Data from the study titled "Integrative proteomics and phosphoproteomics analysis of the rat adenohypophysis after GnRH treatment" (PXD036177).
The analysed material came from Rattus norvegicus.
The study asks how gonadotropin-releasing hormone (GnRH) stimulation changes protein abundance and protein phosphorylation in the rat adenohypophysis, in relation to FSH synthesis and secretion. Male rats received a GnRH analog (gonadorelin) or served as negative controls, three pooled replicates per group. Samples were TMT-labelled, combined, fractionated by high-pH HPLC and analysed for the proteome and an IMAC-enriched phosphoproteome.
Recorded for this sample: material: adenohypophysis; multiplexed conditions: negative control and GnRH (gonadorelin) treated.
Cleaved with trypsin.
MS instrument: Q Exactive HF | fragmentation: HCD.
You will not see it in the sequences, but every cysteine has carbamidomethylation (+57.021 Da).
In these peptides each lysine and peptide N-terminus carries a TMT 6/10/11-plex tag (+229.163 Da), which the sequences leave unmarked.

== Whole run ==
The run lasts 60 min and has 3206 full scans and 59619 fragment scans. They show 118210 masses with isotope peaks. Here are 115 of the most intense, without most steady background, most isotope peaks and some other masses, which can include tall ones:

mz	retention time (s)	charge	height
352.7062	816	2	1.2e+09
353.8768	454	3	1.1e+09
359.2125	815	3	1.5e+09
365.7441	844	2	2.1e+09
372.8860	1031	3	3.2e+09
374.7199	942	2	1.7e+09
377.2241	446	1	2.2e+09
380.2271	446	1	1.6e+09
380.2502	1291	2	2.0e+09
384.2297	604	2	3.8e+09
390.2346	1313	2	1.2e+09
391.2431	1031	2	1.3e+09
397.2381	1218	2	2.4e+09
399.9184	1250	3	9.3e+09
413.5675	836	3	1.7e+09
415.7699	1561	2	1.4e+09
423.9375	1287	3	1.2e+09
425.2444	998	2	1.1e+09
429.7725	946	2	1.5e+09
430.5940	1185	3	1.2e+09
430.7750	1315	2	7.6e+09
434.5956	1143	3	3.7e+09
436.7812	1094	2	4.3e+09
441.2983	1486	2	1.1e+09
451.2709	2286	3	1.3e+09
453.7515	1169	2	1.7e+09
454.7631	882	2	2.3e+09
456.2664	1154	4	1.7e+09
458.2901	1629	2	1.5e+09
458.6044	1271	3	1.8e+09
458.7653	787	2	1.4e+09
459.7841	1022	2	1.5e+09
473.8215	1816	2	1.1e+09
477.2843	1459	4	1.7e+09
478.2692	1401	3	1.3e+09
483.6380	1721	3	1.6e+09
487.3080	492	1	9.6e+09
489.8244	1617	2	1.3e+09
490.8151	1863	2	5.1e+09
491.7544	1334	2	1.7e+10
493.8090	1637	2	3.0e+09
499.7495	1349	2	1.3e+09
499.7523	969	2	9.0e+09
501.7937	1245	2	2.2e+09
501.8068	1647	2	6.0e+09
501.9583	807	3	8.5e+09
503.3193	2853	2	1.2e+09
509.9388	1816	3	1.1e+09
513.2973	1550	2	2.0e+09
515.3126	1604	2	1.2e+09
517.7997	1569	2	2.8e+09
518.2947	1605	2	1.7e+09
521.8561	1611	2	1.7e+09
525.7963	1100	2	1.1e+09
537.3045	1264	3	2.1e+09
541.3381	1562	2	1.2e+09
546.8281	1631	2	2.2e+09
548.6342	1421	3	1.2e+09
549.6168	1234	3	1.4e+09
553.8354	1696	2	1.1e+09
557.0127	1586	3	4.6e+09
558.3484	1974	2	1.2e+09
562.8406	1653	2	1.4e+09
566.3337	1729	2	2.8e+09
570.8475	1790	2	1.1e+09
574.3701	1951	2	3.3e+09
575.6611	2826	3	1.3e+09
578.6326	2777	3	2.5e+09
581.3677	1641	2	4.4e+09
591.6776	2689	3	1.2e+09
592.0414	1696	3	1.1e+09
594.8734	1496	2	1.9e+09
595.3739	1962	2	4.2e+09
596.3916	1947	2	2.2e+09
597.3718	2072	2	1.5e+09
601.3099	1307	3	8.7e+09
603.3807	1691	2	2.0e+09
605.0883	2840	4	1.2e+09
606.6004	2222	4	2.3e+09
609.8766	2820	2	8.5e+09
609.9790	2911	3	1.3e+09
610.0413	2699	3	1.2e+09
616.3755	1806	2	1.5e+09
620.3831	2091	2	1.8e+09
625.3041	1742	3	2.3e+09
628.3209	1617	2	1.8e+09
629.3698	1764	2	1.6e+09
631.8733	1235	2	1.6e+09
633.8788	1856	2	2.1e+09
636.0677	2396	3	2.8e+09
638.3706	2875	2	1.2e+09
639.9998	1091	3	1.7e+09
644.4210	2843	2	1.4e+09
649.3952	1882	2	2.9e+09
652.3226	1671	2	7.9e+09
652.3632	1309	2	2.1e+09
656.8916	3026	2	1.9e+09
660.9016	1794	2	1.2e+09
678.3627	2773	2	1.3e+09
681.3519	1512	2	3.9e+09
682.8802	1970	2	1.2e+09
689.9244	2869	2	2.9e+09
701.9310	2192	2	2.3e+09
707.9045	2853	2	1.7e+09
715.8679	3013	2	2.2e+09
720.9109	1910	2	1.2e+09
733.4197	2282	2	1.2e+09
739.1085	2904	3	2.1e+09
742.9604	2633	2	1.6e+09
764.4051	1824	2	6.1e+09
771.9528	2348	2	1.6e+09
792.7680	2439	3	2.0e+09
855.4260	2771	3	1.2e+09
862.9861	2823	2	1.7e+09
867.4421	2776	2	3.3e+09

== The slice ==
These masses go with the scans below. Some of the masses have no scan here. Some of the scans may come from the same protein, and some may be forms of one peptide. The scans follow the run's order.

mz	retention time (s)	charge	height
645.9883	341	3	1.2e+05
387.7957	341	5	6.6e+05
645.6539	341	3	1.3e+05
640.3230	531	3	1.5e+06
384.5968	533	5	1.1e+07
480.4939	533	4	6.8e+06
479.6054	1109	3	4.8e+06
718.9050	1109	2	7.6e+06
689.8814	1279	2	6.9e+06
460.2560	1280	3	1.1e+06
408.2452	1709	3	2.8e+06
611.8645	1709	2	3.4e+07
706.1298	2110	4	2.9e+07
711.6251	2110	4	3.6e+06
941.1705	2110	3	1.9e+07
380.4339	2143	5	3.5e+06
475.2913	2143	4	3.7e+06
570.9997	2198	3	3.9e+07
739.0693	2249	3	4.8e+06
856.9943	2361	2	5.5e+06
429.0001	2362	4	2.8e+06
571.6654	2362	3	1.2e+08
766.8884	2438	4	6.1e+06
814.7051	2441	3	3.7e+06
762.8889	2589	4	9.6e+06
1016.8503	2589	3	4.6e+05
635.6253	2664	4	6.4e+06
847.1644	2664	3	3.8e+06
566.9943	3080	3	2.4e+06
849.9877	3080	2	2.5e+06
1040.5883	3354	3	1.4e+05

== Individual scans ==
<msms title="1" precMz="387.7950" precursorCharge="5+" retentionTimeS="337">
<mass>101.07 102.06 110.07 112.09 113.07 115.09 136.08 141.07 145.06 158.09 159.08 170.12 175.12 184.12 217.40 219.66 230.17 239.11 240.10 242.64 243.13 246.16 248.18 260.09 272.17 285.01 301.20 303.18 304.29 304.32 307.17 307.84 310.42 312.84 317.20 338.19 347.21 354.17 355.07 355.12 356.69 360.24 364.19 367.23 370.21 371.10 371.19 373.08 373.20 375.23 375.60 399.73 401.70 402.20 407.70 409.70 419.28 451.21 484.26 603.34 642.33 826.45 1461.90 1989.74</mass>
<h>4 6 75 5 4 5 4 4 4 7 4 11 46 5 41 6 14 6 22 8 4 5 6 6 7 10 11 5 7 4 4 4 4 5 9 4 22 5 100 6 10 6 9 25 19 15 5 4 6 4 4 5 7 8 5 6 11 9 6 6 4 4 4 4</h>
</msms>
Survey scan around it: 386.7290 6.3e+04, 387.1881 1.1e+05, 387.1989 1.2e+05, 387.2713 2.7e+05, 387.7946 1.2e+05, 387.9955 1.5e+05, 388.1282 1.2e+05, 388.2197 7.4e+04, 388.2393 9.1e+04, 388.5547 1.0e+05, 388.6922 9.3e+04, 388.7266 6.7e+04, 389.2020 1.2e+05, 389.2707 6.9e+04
What each peak is:
- 110.07: Imm-H
- 112.09: Imm-R-NH3
- 158.09: y1-NH3
- 175.12: y1
- 184.12: b1++
- 230.17: intact tag
- 242.64: y4++
- 246.16: y2
- 260.09: int. SGD
- 307.17: b3++
- 347.21: y3
- 364.19: b4++
- 367.23: b1
- 407.70: y8++
- 451.21: y9++
- 484.26: y4
- 642.33: y6
- 826.45: b5
Proposed peptides: {"HVM(+15.99)NVHASGDASHTAR": "99%"}

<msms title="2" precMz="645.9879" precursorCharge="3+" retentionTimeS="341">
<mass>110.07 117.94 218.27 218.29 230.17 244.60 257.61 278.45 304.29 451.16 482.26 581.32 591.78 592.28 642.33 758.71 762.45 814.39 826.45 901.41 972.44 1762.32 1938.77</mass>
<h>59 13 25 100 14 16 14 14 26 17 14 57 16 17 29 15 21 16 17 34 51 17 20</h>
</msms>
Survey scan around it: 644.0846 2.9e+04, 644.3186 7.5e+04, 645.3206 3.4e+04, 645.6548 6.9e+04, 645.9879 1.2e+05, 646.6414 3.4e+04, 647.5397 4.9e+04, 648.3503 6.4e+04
What each peak is:
- 110.07: Imm-H
- 230.17: intact tag
- 482.26: b6++
- 642.33: y6
- 762.45: b5-CH4SO
- 814.39: y8
- 826.45: b5
- 901.41: y9
- 972.44: y10
Proposed peptides: {"HVM(+15.99)NVHASGDASHTAR via the M+1 peak": "90%"}

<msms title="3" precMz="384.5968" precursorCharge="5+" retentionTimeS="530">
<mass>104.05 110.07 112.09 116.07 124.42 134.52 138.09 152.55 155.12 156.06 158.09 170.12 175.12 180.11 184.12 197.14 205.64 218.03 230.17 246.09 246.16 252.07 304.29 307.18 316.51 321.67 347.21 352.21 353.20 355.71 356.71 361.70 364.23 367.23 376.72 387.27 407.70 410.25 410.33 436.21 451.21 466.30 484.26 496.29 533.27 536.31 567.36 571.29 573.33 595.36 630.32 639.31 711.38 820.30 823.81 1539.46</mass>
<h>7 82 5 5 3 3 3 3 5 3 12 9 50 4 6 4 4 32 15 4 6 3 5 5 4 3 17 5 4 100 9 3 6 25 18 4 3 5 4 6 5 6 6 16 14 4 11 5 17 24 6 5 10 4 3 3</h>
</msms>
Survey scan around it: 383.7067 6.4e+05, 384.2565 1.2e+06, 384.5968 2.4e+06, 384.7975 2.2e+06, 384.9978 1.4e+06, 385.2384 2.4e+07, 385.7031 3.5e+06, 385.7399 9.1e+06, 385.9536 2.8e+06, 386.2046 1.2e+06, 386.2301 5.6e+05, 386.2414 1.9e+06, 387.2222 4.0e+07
Compared with scan 1, the neutral mass is about 15.99 Da lighter. The peaks in common include scan 1's b1, b1++, y1, y2, y3, y4, y8++ and y9++.
What each peak is:
- 104.05: Imm-M
- 110.07: Imm-H
- 112.09: Imm-R-NH3
- 158.09: y1-NH3
- 175.12: y1
- 184.12: b1++
- 230.17: intact tag
- 246.09: int. MN
- 246.16: y2
- 316.51: b6+++
- 321.67: y6++
- 347.21: y3
- 367.23: b1
- 407.70: y8++
- 451.21: y9++
- 466.30: b2
- 484.26: y4
- 571.29: y5
- 630.32: b10-H2O++
- 639.31: b10++
- 711.38: b4
Proposed peptides: {"HVMNVHASGDASHTAR": "99%"}

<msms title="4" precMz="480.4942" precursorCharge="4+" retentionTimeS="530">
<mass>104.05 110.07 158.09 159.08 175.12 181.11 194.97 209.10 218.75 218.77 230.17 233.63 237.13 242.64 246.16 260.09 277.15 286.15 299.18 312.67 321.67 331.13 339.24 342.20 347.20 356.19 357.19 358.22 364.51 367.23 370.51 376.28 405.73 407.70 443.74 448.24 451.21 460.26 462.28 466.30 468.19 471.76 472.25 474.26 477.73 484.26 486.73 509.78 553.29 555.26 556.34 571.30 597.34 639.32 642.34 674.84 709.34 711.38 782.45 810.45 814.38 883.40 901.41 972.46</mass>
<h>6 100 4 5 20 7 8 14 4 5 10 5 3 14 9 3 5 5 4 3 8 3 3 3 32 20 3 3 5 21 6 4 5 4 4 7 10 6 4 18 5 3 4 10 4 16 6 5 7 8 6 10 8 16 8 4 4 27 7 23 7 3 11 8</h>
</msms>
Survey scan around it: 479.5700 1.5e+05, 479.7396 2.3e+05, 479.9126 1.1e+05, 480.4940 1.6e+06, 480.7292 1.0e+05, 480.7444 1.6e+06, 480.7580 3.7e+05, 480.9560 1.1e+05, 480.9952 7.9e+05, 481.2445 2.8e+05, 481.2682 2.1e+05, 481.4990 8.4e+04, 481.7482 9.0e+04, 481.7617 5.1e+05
The same neutral mass as scan 3, at another charge and at about the same time. The peaks in common include scan 3's y1, y2, y3, y4, y5, y6++, y8++ and y9++.
What each peak is:
- 104.05: Imm-M
- 110.07: Imm-H
- 158.09: y1-NH3
- 159.08: int. AS
- 175.12: y1
- 181.11: int. HA-CO
- 209.10: int. HA
- 230.17: intact tag
- 233.63: y4-H2O++
- 237.13: int. VH
- 242.64: y4++
- 246.16: y2
- 260.09: int. SGD
- 277.15: y5-H2O++
- 286.15: y5++
- 299.18: b3++
- 312.67: y6-H2O++
- 321.67: y6++
- 331.13: int. ASGD
- 339.24: a1
- 347.20: y3
- 356.19: b4++
- 367.23: b1
- 370.51: y11+++
- 405.73: b5++
- 407.70: y8++
- 451.21: y9++
- 466.30: b2
- 474.26: b6++
- 477.73: y10-H2O++
- 484.26: y4
- 486.73: y10++
- 509.78: b7++
- 555.26: y11++
- 571.30: y5
- 597.34: b3
- 639.32: b10++
- 674.84: b11++
- 711.38: b4
- 782.45: a5
- 810.45: b5
- 814.38: y8
- 883.40: y9-H2O
- 901.41: y9
- 972.46: y10
Proposed peptides: {"HVMNVHASGDASHTAR": "99%"}

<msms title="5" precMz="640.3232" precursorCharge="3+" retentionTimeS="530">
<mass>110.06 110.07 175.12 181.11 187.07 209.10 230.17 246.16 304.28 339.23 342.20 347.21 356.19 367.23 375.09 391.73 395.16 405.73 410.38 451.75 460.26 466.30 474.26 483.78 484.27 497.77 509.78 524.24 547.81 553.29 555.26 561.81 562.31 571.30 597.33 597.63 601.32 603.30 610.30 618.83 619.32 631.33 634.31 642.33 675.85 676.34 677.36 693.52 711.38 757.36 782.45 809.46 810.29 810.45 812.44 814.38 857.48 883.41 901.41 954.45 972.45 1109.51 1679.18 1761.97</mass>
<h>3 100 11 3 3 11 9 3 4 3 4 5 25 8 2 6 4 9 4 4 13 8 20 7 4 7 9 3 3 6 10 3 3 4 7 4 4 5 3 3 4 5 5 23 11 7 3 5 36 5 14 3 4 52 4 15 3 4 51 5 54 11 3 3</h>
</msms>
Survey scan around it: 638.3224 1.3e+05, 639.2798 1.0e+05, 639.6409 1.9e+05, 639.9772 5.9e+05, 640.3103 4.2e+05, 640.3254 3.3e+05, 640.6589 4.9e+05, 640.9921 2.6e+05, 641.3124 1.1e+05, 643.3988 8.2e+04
Same neutral mass as scan 4, in a different charge state and at about the same time. Recurring here: scan 4's y2, y3, y4, y5, y8, y9, y10 and y11++.
What each peak is:
- 110.07: Imm-H
- 175.12: y1
- 181.11: int. HA-CO
- 187.07: int. DA
- 209.10: int. HA
- 230.17: intact tag
- 246.16: y2
- 339.23: a1
- 347.21: y3
- 356.19: b4++
- 367.23: b1
- 405.73: b5++
- 466.30: b2
- 474.26: b6++
- 484.27: y4
- 509.78: b7++
- 553.29: b8++
- 555.26: y11++
- 571.30: y5
- 642.33: y6
- 711.38: b4
- 757.36: y7
- 782.45: a5
- 810.45: b5
- 814.38: y8
- 883.41: y9-H2O
- 901.41: y9
- 954.45: y10-H2O
- 972.45: y10
- 1109.51: y11
Proposed peptides: {"HVMNVHASGDASHTAR": "99%"}

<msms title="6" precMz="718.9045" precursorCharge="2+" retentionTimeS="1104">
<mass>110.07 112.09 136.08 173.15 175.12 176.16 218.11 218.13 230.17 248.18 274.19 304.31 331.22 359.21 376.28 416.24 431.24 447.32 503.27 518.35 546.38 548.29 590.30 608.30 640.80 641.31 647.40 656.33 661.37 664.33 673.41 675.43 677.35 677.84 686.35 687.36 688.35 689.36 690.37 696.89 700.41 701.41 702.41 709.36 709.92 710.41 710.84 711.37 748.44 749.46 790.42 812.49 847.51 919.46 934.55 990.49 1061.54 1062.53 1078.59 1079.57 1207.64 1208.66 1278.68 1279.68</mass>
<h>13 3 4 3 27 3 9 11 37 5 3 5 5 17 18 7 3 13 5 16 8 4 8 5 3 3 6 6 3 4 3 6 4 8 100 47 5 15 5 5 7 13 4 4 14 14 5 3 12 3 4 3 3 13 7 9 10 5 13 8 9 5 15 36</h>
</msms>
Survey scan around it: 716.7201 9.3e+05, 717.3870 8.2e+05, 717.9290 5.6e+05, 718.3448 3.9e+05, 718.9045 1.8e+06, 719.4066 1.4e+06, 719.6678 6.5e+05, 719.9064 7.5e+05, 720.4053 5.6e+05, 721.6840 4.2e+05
What each peak is:
- 230.17: intact tag
- 331.22: a1
- 359.21: b1
- 376.28: y1
- 416.24: b2
- 447.32: y2
- 503.27: b3
- 518.35: y3
- 590.30: b4
- 647.40: y4
- 661.37: a5
- 689.36: b5
- 748.44: y5
- 790.42: b6
- 847.51: y6
- 919.46: b7
- 934.55: y7
- 990.49: b8
- 1061.54: b9
- 1078.59: y9
Proposed peptides: {"EGSSVTEAAK": "99%"}

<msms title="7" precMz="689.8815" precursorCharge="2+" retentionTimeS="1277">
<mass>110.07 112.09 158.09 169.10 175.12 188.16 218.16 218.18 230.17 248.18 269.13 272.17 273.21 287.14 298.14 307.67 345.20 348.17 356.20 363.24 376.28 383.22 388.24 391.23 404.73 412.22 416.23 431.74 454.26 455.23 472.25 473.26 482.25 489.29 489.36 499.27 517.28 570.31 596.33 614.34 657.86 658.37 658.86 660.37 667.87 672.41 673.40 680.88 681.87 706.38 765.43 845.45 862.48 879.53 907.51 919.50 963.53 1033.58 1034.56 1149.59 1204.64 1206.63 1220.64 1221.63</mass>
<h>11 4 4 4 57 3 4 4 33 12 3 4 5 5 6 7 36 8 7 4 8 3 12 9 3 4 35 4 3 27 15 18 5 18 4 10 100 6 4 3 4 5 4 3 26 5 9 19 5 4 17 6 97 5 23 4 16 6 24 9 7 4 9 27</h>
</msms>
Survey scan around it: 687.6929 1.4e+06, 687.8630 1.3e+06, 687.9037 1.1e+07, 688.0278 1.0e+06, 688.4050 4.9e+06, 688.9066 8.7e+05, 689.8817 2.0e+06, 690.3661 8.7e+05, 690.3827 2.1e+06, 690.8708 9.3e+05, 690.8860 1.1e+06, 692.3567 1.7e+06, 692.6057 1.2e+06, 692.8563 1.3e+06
What each peak is:
- 112.09: Imm-R-NH3
- 158.09: y1-NH3
- 169.10: int. PA
- 175.12: y1
- 230.17: intact tag
- 287.14: y2-NH3
- 298.14: int. PAE
- 345.20: b1
- 383.22: y7++
- 388.24: a2
- 391.23: int. PPPV
- 416.23: b2
- 431.74: y8++
- 455.23: y4-NH3
- 472.25: y4
- 473.26: y9-H2O++
- 489.29: a3
- 499.27: b3-H2O
- 517.28: b3
- 596.33: b4-H2O
- 614.34: b4
- 680.88: parent-H2O++
- 765.43: y7
- 845.45: y8-NH3
- 862.48: y8
- 907.51: b7
- 963.53: y9
- 1034.56: y10
- 1204.64: b10
Proposed peptides: {"DATPPPVPAER": "99%"}

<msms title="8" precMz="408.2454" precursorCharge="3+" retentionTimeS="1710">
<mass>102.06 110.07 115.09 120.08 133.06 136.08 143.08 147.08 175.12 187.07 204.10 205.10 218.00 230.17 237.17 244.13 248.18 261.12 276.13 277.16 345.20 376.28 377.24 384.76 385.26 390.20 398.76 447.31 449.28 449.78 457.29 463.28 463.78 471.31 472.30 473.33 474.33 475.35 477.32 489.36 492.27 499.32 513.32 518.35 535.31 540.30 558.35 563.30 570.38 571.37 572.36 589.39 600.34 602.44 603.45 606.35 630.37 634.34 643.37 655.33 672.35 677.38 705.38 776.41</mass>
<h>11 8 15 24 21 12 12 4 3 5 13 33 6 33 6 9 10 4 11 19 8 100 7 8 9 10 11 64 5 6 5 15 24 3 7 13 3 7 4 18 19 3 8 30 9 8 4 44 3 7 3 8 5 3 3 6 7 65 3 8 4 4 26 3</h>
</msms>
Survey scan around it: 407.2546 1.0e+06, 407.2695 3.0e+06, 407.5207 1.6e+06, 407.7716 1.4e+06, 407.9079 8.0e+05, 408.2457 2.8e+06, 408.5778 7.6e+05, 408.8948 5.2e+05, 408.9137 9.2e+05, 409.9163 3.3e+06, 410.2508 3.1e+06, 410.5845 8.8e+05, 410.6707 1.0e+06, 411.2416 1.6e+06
What each peak is:
- 115.09: int. AA-CO
- 120.08: Imm-F
- 143.08: int. AA
- 230.17: intact tag
- 345.20: b1
- 376.28: y1
- 447.31: y2
- 492.27: b2
- 518.35: y3
- 535.31: a3
- 563.30: b3
- 572.36: y4-NH3
- 589.39: y4
- 606.35: a4
- 634.34: b4
- 677.38: a5
- 705.38: b5
- 776.41: b6
Proposed peptides: {"DFAAAAAK": "99%"}

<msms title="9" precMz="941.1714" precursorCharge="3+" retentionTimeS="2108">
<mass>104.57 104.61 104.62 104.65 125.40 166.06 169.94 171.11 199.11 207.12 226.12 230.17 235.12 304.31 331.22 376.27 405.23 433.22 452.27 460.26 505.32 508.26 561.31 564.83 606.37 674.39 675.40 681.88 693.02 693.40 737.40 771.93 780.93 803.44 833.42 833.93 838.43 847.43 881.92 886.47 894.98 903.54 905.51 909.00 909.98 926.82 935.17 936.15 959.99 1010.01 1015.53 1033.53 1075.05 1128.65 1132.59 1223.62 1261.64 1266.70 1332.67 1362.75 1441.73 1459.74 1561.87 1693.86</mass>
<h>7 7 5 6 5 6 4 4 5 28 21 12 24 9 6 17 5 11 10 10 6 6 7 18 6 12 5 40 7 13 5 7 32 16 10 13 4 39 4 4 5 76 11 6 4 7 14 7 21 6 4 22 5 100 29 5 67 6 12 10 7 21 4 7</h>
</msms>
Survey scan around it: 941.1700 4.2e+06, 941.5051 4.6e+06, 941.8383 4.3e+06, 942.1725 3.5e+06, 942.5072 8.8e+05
What each peak is:
- 171.11: int. PT-CO
- 199.11: int. PT
- 207.12: int. PH-CO
- 226.12: int. PQ
- 230.17: intact tag
- 235.12: int. PH
- 331.22: b1
- 376.27: y1
- 433.22: int. PTPH
- 452.27: y6++
- 460.26: b2
- 505.32: y2
- 561.31: b3
- 564.83: y8++
- 606.37: y3
- 674.39: b4
- 681.88: y10++
- 693.40: y4
- 771.93: y12-H2O++
- 780.93: y12++
- 803.44: b5
- 838.43: b13-H2O++
- 847.43: b13++
- 886.47: b6-H2O
- 894.98: y14++
- 903.54: y6
- 935.17: parent-H2O+++
- 959.99: b15++
- 1010.01: y16++
- 1015.53: b7-H2O
- 1033.53: b7
- 1128.65: y8
- 1132.59: b8
- 1223.62: b20++
- 1261.64: b9
- 1362.75: y10
- 1441.73: b11-H2O
- 1459.74: b11
- 1693.86: b13
Proposed peptides: {"TETIETEVEPTPHPQPLSTEK": "99%"}

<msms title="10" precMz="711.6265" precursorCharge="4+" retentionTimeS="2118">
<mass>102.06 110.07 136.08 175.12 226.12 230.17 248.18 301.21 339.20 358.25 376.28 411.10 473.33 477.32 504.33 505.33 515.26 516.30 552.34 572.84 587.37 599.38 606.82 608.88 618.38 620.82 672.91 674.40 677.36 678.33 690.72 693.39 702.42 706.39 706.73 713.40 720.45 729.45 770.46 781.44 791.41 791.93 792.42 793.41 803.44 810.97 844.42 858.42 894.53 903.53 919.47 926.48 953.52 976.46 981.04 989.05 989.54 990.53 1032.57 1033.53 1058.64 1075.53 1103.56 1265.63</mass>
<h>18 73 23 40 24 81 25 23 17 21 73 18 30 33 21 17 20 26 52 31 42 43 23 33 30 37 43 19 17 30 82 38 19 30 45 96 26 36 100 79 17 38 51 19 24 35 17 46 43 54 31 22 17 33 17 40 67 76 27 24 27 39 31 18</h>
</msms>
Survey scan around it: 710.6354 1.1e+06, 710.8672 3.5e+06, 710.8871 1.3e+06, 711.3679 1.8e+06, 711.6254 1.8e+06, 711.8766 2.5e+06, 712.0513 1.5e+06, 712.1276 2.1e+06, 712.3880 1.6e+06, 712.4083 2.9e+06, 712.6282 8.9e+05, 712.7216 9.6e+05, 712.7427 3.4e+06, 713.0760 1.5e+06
What each peak is:
- 102.06: Imm-E
- 110.07: Imm-H
- 230.17: intact tag
- 376.28: y1
- 505.33: y2
- 516.30: y7++
- 674.40: b4
- 693.39: y4
- 803.44: b5
- 858.42: b13++
- 903.53: y6
- 1033.53: b7
- 1265.63: b9-H2O
Proposed peptides: {"TETIETEVEPTPHPQPLSTEK, carrying a sodium ion in place of a proton (+21.982 Da) at an undetermined site": "40%"}

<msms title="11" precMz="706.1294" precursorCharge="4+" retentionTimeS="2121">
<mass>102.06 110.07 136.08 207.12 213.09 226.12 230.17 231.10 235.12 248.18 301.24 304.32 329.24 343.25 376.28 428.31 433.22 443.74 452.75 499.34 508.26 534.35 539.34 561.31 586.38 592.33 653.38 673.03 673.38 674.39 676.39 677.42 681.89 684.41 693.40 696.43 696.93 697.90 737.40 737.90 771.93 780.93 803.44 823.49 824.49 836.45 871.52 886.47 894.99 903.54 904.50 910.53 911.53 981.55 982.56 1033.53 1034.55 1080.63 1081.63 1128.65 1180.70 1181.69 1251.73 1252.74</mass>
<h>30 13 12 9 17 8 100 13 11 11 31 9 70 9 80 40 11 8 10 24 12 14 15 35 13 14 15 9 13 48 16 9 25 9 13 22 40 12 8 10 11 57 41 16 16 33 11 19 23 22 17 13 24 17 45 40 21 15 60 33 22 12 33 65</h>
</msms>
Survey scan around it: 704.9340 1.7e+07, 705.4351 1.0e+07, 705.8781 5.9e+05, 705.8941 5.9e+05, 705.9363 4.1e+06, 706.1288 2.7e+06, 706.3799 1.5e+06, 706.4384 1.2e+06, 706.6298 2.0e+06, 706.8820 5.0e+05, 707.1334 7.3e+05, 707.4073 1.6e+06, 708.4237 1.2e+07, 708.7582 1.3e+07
The same neutral mass as scan 9, at another charge and at about the same time. Recurring here: that scan's b7, y1, y4, y6, y8, y10++, y12++ and y14++.
What each peak is:
- 102.06: Imm-E
- 110.07: Imm-H
- 230.17: intact tag
- 376.28: y1
- 433.22: int. PTPH
- 561.31: b3
- 673.38: y10-NH3++
- 674.39: b4
- 681.89: y10++
- 693.40: y4
- 771.93: y12-H2O++
- 780.93: y12++
- 803.44: b5
- 836.45: y13-H2O++
- 886.47: b6-H2O
- 894.99: y14++
- 903.54: y6
- 904.50: b6
- 1033.53: b7
- 1128.65: y8
Proposed peptides: {"TETIETEVEPTPHPQPLSTEK": "99%"}
Probably mixed in: VVASGLNYK, charge 2, m/z 704.93; its peaks: b2 428.31, b3 499.34, y2 539.34, b4 586.38, y3 653.38, y5 823.49, y6 910.53, y8 1080.63

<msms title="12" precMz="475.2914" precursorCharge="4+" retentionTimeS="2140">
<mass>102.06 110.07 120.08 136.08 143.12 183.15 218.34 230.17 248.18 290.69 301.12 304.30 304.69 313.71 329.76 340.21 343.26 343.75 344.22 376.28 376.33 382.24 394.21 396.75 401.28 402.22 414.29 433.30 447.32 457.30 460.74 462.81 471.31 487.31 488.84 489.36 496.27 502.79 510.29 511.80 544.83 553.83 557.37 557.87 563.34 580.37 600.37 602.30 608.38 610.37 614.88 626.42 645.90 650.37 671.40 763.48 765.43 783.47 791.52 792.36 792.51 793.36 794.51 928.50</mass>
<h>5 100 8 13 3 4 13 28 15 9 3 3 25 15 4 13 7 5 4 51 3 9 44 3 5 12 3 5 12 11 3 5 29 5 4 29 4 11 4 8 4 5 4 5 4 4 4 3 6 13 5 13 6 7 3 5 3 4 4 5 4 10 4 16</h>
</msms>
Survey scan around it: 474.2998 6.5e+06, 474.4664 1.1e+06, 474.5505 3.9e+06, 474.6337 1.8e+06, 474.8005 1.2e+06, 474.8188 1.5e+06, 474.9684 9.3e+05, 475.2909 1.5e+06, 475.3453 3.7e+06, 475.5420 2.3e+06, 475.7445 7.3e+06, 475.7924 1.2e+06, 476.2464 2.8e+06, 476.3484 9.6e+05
What each peak is:
- 102.06: Imm-E
- 110.07: Imm-H
- 230.17: intact tag
- 304.69: b3++
- 313.71: y3++
- 340.21: b4++
- 343.26: b1
- 376.28: y1
- 382.24: y4++
- 396.75: b5++
- 471.31: b2
- 489.36: y2
- 502.79: b7-H2O++
- 511.80: b7++
- 544.83: y7-H2O++
- 553.83: y7++
- 608.38: b3
- 610.37: y8++
- 626.42: y3
- 645.90: y9++
- 763.48: y4
- 792.51: b5
Proposed peptides: {"IQHALETIHHLK": "99%"}

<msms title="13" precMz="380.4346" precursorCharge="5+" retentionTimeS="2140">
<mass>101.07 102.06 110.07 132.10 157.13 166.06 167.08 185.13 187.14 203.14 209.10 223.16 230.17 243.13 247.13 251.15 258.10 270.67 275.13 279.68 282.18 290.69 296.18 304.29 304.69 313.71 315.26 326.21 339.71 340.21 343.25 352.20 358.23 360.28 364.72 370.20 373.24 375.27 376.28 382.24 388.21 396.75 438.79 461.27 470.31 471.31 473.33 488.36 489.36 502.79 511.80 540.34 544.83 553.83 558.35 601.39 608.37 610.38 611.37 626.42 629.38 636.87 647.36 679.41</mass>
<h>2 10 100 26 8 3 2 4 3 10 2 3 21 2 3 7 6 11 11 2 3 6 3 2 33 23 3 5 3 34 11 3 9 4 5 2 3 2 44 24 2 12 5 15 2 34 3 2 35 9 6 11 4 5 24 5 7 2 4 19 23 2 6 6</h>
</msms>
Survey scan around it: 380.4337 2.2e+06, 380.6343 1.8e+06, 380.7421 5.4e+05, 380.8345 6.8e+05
The same neutral mass as scan 12, in a different charge state and at about the same time. Shared peaks include scan 12's b7++, y1, y2, y3, y3++, y4++, y7++ and y8++.
What each peak is:
- 101.07: Imm-Q
- 102.06: Imm-E
- 110.07: Imm-H
- 157.13: int. AL-CO
- 185.13: int. AL
- 209.10: int. HA
- 223.16: int. IH-CO
- 230.17: intact tag
- 243.13: int. LE
- 247.13: int. HH-CO
- 251.15: int. IH
- 275.13: int. HH
- 304.69: b3++
- 313.71: y3++
- 315.26: a1
- 340.21: b4++
- 343.25: b1
- 352.20: int. TIH
- 376.28: y1
- 382.24: y4++
- 388.21: int. IHH
- 396.75: b5++
- 438.79: y5++
- 461.27: b6++
- 471.31: b2
- 489.36: y2
- 502.79: b7-H2O++
- 511.80: b7++
- 544.83: y7-H2O++
- 553.83: y7++
- 608.37: b3
- 610.38: y8++
- 626.42: y3
- 636.87: b9++
- 679.41: b4
Proposed peptides: {"IQHALETIHHLK": "99%"}

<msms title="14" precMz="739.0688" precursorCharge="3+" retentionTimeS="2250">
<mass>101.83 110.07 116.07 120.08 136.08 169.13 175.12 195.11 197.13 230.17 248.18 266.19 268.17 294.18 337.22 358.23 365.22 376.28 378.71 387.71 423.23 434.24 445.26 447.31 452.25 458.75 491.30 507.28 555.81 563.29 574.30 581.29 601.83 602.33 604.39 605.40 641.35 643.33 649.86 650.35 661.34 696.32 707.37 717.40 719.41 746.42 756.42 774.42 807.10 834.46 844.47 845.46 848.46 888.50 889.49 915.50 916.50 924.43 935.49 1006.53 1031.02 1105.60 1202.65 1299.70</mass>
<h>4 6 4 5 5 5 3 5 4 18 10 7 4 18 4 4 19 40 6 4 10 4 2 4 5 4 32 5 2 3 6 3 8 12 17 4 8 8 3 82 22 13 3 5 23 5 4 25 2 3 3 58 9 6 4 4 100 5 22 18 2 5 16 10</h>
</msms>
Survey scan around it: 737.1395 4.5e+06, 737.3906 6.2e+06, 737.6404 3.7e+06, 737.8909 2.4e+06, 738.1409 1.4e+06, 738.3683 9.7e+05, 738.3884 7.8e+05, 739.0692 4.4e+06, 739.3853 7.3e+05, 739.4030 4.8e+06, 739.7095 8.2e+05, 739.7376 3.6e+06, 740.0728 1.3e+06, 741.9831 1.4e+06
What each peak is:
- 169.13: int. PV-CO
- 195.11: int. PP
- 197.13: int. PV
- 230.17: intact tag
- 268.17: int. PVA
- 294.18: y3-NH3++
- 358.23: b1
- 365.22: int. APPV
- 376.28: y1
- 445.26: b2
- 452.25: int. PPVAS
- 491.30: y2
- 574.30: b3
- 581.29: int. PPVASE
- 601.83: y9++
- 604.39: y3
- 641.35: y10-H2O++
- 643.33: b4-H2O
- 650.35: y10++
- 661.34: b4
- 719.41: y4
- 746.42: a5
- 774.42: b5
- 845.46: b6
- 848.46: y5
- 888.50: a7
- 916.50: b7
- 935.49: y6
- 1006.53: y7
- 1105.60: y8
- 1202.65: y9
- 1299.70: y10
Proposed peptides: {"QSESIAAPPVASEDIDK": "99%"}

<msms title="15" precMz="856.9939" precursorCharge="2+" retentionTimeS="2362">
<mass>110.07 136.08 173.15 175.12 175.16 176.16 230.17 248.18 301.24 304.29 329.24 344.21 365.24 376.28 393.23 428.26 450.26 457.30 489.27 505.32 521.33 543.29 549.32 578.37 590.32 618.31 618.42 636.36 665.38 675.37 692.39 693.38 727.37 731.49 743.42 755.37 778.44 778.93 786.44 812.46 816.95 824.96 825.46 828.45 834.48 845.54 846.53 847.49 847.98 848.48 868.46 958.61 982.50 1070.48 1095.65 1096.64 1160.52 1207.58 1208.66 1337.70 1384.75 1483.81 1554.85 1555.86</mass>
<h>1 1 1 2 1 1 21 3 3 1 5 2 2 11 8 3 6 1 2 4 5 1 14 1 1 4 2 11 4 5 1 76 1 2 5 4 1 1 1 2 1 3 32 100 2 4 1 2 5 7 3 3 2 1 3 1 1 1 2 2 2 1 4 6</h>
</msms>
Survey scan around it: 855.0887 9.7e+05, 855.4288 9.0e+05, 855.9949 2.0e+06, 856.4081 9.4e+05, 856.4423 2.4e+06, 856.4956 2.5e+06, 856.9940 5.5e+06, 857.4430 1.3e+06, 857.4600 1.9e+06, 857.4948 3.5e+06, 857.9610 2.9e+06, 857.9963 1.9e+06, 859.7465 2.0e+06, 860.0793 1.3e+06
What each peak is:
- 110.07: Imm-H
- 230.17: intact tag
- 301.24: a1
- 329.24: b1
- 376.28: y1
- 489.27: b2
- 505.32: y2
- 590.32: a3
- 618.31: b3
- 727.37: a4
- 731.49: y4
- 755.37: b4
- 845.54: y5
- 847.98: parent-H2O++
- 848.48: parent-NH3++
- 868.46: b5
- 958.61: y6
- 982.50: b6
- 1208.66: b8
- 1337.70: b9
- 1384.75: y9
Proposed peptides: {"VCEHLNLLEK": "99%"}

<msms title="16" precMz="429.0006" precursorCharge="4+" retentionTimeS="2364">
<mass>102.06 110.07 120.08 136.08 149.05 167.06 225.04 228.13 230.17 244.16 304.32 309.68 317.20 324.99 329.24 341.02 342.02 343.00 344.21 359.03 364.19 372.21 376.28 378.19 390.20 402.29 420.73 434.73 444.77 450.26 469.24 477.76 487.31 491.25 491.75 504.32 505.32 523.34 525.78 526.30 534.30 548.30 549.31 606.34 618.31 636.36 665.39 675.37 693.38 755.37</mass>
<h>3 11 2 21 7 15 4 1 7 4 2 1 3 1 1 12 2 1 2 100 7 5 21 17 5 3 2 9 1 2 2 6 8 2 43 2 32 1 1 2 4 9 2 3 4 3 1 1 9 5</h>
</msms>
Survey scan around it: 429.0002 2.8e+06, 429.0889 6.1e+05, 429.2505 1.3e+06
The same neutral mass as scan 15, at another charge and at about the same time. The peaks in common include that scan's b1, b3, b4, y1 and y2.
What each peak is:
- 102.06: Imm-E
- 110.07: Imm-H
- 230.17: intact tag
- 244.16: y2-H2O++
- 329.24: b1
- 376.28: y1
- 378.19: b4++
- 434.73: b5++
- 487.31: y2-H2O
- 491.75: b6++
- 505.32: y2
- 548.30: b7++
- 618.31: b3
- 755.37: b4
Proposed peptides: {"VCEHLNLLEK": "99%"}

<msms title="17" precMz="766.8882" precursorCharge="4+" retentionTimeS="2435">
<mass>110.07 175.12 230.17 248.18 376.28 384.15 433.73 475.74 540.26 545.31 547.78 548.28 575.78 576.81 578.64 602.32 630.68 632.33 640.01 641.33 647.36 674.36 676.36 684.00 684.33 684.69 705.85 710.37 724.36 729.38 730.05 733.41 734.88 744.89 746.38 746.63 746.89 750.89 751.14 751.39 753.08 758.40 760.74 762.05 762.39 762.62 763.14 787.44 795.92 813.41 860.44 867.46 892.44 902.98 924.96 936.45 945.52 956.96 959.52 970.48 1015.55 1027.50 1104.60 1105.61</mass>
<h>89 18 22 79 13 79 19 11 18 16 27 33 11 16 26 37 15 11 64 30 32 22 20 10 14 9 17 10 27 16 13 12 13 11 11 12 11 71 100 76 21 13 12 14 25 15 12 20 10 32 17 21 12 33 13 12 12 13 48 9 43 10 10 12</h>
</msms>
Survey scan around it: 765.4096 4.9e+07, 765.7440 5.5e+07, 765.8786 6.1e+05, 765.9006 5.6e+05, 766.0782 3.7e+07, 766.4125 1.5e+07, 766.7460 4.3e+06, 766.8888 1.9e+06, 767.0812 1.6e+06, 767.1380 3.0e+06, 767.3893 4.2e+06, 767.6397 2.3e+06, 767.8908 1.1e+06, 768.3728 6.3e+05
What each peak is:
- 110.07: Imm-H
- 175.12: y1
- 230.17: intact tag
- 545.31: b3
- 576.81: b8++
- 632.33: b9-H2O++
- 641.33: b9++
- 647.36: y9++
- 674.36: b4
- 684.00: y15+++
- 684.33: y15+++ 13C
- 705.85: b10++
- 710.37: b14+++
- 724.36: y6
- 750.89: parent-CH4SO++++
- 751.14: parent-CH4SO++++ 13C
- 751.39: parent-CH4SO++++ 13C2
- 762.39: parent-H2O++++
- 762.62: parent-NH3++++
- 787.44: b5
- 860.44: y13-CH4SO++
- 892.44: y13++
- 924.96: y14-CH4SO++
- 936.45: y8
- 956.96: y14++
- 1015.55: b7
Proposed peptides: {"VESELLDHEEM(+15.99)VDKPDIGSYER": "99%"}

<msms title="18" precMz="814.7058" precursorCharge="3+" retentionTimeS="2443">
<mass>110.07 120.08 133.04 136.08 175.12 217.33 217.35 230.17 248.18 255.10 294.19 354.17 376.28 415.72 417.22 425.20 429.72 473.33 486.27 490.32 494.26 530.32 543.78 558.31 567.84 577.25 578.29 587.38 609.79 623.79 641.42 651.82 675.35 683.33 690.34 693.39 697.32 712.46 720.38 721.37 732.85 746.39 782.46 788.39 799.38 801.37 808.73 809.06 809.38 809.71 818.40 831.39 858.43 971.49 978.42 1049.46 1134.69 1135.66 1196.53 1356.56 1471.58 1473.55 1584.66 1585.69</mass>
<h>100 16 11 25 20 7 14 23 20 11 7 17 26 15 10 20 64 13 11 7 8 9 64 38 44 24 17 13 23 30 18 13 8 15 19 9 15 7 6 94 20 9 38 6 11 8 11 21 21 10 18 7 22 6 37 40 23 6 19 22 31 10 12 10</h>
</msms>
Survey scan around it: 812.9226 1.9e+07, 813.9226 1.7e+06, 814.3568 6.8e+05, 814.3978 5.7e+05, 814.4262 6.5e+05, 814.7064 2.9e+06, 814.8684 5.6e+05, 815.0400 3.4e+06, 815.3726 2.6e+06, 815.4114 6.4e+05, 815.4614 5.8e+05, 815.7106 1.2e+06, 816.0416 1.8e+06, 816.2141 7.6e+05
What each peak is:
- 110.07: Imm-H
- 120.08: Imm-F
- 133.04: Imm-C(cam)
- 136.08: Imm-Y
- 175.12: y1
- 230.17: intact tag
- 417.22: y3
- 429.72: b5++
- 486.27: b6++
- 530.32: a3
- 543.78: b7++
- 558.31: b3
- 577.25: y4
- 623.79: b8++
- 690.34: y5
- 697.32: b9++
- 721.37: b4
- 732.85: b10++
- 801.37: y6-NH3
- 818.40: y6
- 858.43: b5
- 978.42: y7
- 1049.46: y8
- 1196.53: y9
- 1356.56: y10
- 1471.58: y11
- 1584.66: y12
Proposed peptides: {"DNVYHLDCFACQLCNQR": "99%"}

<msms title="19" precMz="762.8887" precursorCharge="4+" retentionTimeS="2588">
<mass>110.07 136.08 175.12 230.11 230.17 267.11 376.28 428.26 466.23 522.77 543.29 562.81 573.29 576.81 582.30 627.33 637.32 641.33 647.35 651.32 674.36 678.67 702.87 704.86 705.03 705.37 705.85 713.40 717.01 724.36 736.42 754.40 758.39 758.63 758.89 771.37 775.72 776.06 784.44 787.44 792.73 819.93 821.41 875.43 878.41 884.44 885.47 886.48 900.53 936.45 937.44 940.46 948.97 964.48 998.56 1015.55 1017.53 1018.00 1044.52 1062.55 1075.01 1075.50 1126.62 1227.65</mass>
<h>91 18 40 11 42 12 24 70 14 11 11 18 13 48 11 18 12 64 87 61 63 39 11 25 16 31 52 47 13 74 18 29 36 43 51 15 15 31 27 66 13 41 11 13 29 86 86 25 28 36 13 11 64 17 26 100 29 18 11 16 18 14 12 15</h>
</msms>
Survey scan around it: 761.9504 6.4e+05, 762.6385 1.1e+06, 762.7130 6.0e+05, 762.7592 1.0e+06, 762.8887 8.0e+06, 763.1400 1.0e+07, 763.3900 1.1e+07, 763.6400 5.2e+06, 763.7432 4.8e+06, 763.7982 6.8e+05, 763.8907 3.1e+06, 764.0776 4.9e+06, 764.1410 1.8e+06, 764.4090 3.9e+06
Against scan 17, this peptide measures about 16.00 Da lighter. Shared peaks include scan 17's b7, b8++, b9++, b10++, y1, y6, y8 and y9++. Moved by the same mass, divided by the ion's charge: that scan's b14+++ to 705.03, y13++ to 884.44, y14++ to 948.97, y15+++ to 678.67.
What each peak is:
- 110.07: Imm-H
- 136.08: Imm-Y
- 175.12: y1
- 230.17: intact tag
- 267.11: int. HE
- 576.81: b8++
- 641.33: b9++
- 647.35: y9++
- 674.36: b4
- 678.67: y15+++
- 704.86: y10++
- 705.03: b14+++
- 705.37: b14+++ 13C
- 705.85: b10++
- 717.01: y16+++
- 724.36: y6
- 754.40: y11++
- 758.39: parent-H2O++++
- 758.63: parent-NH3++++
- 758.89: parent-NH3++++ 13C
- 771.37: b11++
- 775.72: b16+++
- 776.06: b16+++ 13C
- 787.44: b5
- 819.93: y12++
- 875.43: y13-H2O++
- 878.41: b13++
- 884.44: y13++
- 900.53: b6
- 936.45: y8
- 940.46: y14-NH3++
- 948.97: y14++
- 1015.55: b7
- 1075.01: y16++
Proposed peptides: {"VESELLDHEEMVDKPDIGSYER": "99%"}

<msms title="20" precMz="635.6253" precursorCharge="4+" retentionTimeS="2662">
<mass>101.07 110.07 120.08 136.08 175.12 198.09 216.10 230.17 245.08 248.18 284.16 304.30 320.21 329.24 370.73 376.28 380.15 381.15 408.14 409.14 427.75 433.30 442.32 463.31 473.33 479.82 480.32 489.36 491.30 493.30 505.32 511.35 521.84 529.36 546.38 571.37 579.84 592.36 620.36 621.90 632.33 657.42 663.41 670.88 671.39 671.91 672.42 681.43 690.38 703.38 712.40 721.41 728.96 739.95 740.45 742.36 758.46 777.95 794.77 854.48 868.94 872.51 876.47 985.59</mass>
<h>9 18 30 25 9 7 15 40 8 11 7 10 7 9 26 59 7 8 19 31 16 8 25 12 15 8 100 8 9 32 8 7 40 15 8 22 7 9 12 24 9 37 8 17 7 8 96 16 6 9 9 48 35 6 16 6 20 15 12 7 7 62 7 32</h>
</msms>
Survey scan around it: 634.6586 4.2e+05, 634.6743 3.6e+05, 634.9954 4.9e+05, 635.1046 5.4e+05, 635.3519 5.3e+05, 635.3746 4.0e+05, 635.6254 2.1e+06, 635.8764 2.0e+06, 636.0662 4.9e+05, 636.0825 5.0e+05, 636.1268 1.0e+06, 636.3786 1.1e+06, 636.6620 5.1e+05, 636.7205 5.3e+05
What each peak is:
- 101.07: Imm-Q
- 198.09: int. SQ-H2O
- 216.10: int. SQ
- 230.17: intact tag
- 329.24: b1
- 376.28: y1
- 442.32: b2
- 480.32: y4++
- 511.35: b3-H2O
- 521.84: y5-H3PO4++
- 529.36: b3
- 571.37: y6-H3PO4++
- 620.36: y6++
- 621.90: y7-H3PO4++
- 657.42: b4
- 670.88: y7++
- 672.42: y8-H3PO4++
- 712.40: y8-H2O++
- 721.41: y8++
- 728.96: y9-H3PO4++
- 740.45: b5-H2O
- 758.46: b5
- 777.95: y9++
- 872.51: b6
- 985.59: b7
Proposed peptides: {"VISQTNLITTVT(+79.97)PEKK": "98%"}

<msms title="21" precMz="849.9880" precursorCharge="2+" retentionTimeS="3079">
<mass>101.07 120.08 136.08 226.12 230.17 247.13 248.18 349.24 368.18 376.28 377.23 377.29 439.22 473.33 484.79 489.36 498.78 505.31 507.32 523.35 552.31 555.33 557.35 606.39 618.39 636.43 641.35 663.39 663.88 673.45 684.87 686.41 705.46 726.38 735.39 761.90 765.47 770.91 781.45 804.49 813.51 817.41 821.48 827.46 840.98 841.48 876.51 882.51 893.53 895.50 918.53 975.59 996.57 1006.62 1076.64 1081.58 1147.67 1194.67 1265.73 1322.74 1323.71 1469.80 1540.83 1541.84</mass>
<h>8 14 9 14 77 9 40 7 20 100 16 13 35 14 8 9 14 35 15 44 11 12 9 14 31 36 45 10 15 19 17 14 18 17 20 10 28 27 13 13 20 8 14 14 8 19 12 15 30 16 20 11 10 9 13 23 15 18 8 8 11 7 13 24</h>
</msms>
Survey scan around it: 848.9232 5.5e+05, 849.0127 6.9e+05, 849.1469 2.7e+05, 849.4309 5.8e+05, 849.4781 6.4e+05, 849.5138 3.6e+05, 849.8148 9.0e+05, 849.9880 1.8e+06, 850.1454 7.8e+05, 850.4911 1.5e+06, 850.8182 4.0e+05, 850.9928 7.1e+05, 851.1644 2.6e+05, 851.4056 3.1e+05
What each peak is:
- 101.07: Imm-Q
- 120.08: Imm-F
- 136.08: Imm-Y
- 230.17: intact tag
- 349.24: a1
- 376.28: y1
- 505.31: b2
- 618.39: b3
- 781.45: b4
- 804.49: y4
- 840.98: parent-H2O++
- 841.48: parent-NH3++
- 895.50: b5
- 918.53: y5
- 1081.58: b6
- 1194.67: b7
- 1322.74: y8
- 1323.71: b8
Proposed peptides: {"FQLYNWLEK": "99%"}

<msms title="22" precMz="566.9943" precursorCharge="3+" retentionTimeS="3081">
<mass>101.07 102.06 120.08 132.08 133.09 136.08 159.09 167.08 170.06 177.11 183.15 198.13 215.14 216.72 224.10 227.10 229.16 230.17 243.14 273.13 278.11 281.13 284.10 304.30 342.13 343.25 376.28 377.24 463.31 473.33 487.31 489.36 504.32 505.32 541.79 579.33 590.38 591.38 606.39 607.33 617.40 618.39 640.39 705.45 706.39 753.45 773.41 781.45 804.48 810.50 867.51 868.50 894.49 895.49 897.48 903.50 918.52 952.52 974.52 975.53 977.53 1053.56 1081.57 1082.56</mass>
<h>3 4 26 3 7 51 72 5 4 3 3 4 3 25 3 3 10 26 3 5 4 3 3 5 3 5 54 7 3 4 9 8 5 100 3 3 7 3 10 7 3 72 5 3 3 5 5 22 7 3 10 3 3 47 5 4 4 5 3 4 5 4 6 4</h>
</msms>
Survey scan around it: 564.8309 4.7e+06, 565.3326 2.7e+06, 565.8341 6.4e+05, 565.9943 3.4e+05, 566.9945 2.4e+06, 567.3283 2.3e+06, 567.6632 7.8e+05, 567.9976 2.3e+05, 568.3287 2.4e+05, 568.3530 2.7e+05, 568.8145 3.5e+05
Same neutral mass as scan 21, at another charge and at about the same time. The peaks in common include scan 21's b4, b5, b6, y1, y4 and y5.
What each peak is:
- 101.07: Imm-Q
- 102.06: Imm-E
- 120.08: Imm-F
- 136.08: Imm-Y
- 159.09: Imm-W
- 215.14: int. LE-CO
- 230.17: intact tag
- 243.14: int. LE
- 278.11: int. YN
- 376.28: y1
- 377.24: b1
- 487.31: y2-H2O
- 505.32: y2
- 590.38: a3
- 753.45: a4
- 781.45: b4
- 804.48: y4
- 895.49: b5
- 918.52: y5
- 1081.57: b6
Proposed peptides: {"FQLYNWLEK": "99%"}

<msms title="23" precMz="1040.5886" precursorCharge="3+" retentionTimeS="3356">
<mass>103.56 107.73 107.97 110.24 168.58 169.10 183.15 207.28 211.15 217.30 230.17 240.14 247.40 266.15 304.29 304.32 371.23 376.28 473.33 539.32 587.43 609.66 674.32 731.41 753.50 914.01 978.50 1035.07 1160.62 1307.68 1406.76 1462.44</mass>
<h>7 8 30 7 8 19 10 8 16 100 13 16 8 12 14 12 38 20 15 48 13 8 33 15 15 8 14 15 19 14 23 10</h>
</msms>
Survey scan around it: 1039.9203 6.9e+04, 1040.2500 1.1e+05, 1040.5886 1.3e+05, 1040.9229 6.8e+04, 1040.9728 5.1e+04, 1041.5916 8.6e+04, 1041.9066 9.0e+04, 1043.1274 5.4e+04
What each peak is: nothing assigned
Proposed peptides: none found

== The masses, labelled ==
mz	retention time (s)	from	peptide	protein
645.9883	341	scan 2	HVM(+15.99)NVHASGDASHTAR via the M+1 peak	Epb41l3
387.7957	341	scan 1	HVM(+15.99)NVHASGDASHTAR	Epb41l3
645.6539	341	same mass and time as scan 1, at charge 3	HVM(+15.99)NVHASGDASHTAR	Epb41l3
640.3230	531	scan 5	HVMNVHASGDASHTAR	Epb41l3
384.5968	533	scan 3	HVMNVHASGDASHTAR	Epb41l3
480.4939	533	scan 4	HVMNVHASGDASHTAR	Epb41l3
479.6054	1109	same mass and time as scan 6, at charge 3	EGSSVTEAAK	Epb41l3
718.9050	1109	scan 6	EGSSVTEAAK	Epb41l3
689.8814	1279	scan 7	DATPPPVPAER	Dmxl2
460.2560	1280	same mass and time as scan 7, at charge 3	DATPPPVPAER	Dmxl2
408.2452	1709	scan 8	DFAAAAAK	Epb41l3
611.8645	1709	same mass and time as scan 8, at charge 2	DFAAAAAK	Epb41l3
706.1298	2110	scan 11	TETIETEVEPTPHPQPLSTEK	Epb41l3
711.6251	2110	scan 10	TETIETEVEPTPHPQPLSTEK, carrying a sodium ion in place of a proton (+21.982 Da) at an undetermined site (only a guess)	Epb41l3, if the peptide is right
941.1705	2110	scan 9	TETIETEVEPTPHPQPLSTEK	Epb41l3
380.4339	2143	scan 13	IQHALETIHHLK	Dmxl2
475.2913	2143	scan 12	IQHALETIHHLK	Dmxl2
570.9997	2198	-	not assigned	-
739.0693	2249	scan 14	QSESIAAPPVASEDIDK	Dmxl2
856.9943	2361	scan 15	VCEHLNLLEK	Epb41l3
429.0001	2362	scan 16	VCEHLNLLEK	Epb41l3
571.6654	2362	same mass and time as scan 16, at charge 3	VCEHLNLLEK	Epb41l3
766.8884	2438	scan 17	VESELLDHEEM(+15.99)VDKPDIGSYER	Dmxl2
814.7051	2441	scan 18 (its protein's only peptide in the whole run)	DNVYHLDCFACQLCNQR	Lmo3 (rests on one peptide)
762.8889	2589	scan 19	VESELLDHEEMVDKPDIGSYER	Dmxl2
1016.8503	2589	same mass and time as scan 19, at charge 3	VESELLDHEEMVDKPDIGSYER	Dmxl2
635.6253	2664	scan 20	VISQTNLITTVT(+79.97)PEKK	Epb41l3
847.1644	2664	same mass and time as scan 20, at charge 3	VISQTNLITTVT(+79.97)PEKK	Epb41l3
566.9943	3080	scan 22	FQLYNWLEK	Dmxl2
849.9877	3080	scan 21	FQLYNWLEK	Dmxl2
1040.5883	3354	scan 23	not assigned	-

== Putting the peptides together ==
- Scans 1, 2, 3, 4, 5, 6, 8, 9, 11, 15, 16 and 20: 6 peptides of Erythrocyte membrane protein band 4.1-like 3 (Epb41l3, A6KF70). These scans cover residues 71-78, 142-151, 479-494, 846-866, 878-893 and 913-922 of its 1105 residues. Scan 10 may belong here too.
- Scans 7, 12, 13, 14, 17, 19, 21 and 22: 5 peptides of Dmx-like 2 (Dmxl2, F1M3W5). These scans cover residues 305-316, 2068-2076, 2102-2123, 2396-2412 and 2430-2440 of its 3056 residues.